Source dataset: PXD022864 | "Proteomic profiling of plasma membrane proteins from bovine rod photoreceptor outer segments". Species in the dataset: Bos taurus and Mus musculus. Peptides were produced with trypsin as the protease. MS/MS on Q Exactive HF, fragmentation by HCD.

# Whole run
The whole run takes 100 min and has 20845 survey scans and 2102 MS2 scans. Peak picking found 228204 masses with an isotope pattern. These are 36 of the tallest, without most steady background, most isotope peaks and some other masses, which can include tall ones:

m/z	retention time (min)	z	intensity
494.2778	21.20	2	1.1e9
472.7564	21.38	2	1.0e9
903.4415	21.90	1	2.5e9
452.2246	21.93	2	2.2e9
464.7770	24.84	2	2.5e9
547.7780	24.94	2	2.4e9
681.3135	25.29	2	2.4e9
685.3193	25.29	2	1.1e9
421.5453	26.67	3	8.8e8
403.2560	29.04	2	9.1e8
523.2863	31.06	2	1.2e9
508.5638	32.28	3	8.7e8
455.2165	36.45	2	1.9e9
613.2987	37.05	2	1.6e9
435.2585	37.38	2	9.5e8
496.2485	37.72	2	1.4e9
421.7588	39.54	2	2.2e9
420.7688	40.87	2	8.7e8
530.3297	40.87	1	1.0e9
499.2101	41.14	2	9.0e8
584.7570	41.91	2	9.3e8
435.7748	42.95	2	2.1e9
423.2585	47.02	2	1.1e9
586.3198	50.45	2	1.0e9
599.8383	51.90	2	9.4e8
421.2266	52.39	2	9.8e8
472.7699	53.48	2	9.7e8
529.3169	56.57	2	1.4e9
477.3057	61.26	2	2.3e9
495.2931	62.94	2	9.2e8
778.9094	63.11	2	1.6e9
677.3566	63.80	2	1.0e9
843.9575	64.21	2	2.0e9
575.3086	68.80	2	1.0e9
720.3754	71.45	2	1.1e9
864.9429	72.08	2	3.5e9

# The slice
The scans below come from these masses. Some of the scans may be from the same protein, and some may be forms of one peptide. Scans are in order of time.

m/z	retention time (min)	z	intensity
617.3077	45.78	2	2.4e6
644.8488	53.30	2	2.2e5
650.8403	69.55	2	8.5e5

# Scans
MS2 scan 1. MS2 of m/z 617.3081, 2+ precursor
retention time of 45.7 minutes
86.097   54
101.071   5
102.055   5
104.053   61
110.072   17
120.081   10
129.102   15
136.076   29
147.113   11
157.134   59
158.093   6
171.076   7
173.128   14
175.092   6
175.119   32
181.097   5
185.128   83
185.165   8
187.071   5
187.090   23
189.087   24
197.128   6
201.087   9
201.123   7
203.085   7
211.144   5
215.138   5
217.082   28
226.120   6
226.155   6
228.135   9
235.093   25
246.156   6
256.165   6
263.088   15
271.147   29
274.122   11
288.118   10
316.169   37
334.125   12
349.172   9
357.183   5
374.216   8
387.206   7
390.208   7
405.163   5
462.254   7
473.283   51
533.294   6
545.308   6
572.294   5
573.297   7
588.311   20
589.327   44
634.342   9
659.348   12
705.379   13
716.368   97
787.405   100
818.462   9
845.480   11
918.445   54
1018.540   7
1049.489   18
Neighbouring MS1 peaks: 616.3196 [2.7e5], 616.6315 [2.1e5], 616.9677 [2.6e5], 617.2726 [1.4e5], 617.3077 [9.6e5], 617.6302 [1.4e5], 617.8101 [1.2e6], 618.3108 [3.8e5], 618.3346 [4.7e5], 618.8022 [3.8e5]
Peptide call: ALMMAGADVQAR
Conf.: near certain
Source protein: Ankyrin repeat domain-containing protein 33B (Ankrd33b, Q3U0L2)
Matched peaks:
ion	m/z
y8	787.405
y7	716.368
b2	185.128
immonium M	104.053
a2	157.134
immonium L/I	86.097
y9	918.445
y4	473.283
b3	316.169
y1	175.119
internal MM-CO	235.093
y5	588.311
y10	1049.489
internal MM	263.088
y6	659.348
internal MMA	334.125
internal VQ	228.135
y3	374.216
internal MA	203.085
y2	246.156
y1-NH3	158.093
internal AD	187.071
immonium Q	101.071

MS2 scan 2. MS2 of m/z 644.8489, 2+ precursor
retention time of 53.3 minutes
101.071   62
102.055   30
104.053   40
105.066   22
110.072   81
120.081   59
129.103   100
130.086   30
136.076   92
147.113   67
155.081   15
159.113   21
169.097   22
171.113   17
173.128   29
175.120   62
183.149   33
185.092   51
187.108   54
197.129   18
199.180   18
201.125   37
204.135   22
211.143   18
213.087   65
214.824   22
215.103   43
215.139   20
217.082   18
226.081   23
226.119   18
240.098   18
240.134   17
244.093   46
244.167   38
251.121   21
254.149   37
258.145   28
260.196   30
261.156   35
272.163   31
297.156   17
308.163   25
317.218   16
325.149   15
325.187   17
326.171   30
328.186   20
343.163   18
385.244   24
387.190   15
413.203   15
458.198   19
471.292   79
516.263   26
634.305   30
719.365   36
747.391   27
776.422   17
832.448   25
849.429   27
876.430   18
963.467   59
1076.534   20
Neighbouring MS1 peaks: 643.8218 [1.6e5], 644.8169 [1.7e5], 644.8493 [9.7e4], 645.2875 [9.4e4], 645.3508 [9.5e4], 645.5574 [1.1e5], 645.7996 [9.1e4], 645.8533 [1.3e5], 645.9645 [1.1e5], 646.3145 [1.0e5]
Peptide call: VSANEGFIPINK
Conf.: very likely
Source protein: Heparan-alpha-glucosaminide N-acetyltransferase (Hgsnat, Q3UDW8)
Matched peaks:
ion	m/z
y1-H2O	129.103
y4	471.292
y1	147.113
immonium F	120.081
b2	187.108
y2	261.156
y1-NH3	130.086
immonium E	102.055
b3	258.145
b2-H2O	169.097
a2	159.113
b3-H2O	240.134

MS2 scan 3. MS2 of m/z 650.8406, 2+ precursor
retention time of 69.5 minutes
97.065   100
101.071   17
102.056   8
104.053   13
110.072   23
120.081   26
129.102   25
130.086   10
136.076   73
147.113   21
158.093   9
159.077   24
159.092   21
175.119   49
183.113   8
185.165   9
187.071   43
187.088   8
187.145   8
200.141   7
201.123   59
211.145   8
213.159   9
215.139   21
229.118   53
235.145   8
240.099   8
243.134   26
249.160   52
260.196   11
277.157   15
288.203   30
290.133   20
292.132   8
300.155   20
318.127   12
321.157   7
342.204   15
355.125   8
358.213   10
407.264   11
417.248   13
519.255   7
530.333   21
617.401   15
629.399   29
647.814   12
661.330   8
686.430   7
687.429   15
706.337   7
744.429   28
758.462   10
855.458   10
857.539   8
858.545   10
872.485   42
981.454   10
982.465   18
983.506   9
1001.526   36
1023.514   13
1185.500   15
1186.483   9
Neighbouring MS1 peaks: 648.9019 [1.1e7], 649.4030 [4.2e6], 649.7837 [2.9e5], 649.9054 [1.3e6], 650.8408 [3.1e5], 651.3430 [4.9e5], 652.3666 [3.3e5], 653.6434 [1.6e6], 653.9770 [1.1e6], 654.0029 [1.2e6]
Peptide call: DALEQDVLELR
Conf.: near certain
Source protein: Progesterone immunomodulatory binding factor 1 (Pibf1, E9Q6K3)
Matched peaks:
ion	m/z
y1	175.119
b2	187.071
y7	872.485
y8	1001.526
y2	288.203
y5	629.399
y6	744.429
a2	159.077
y4	530.333
b3	300.155
immonium Q	101.071
internal VLE	342.204
y3	417.248
y7-NH3	855.458
y1-NH3	158.093
immonium E	102.056

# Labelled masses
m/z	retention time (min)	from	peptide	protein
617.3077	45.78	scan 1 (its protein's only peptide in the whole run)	ALMMAGADVQAR	Ankrd33b (rests on one peptide)
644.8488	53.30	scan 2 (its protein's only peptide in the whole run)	VSANEGFIPINK	Hgsnat (rests on one peptide)
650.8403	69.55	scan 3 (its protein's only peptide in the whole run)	DALEQDVLELR	Pibf1 (rests on one peptide)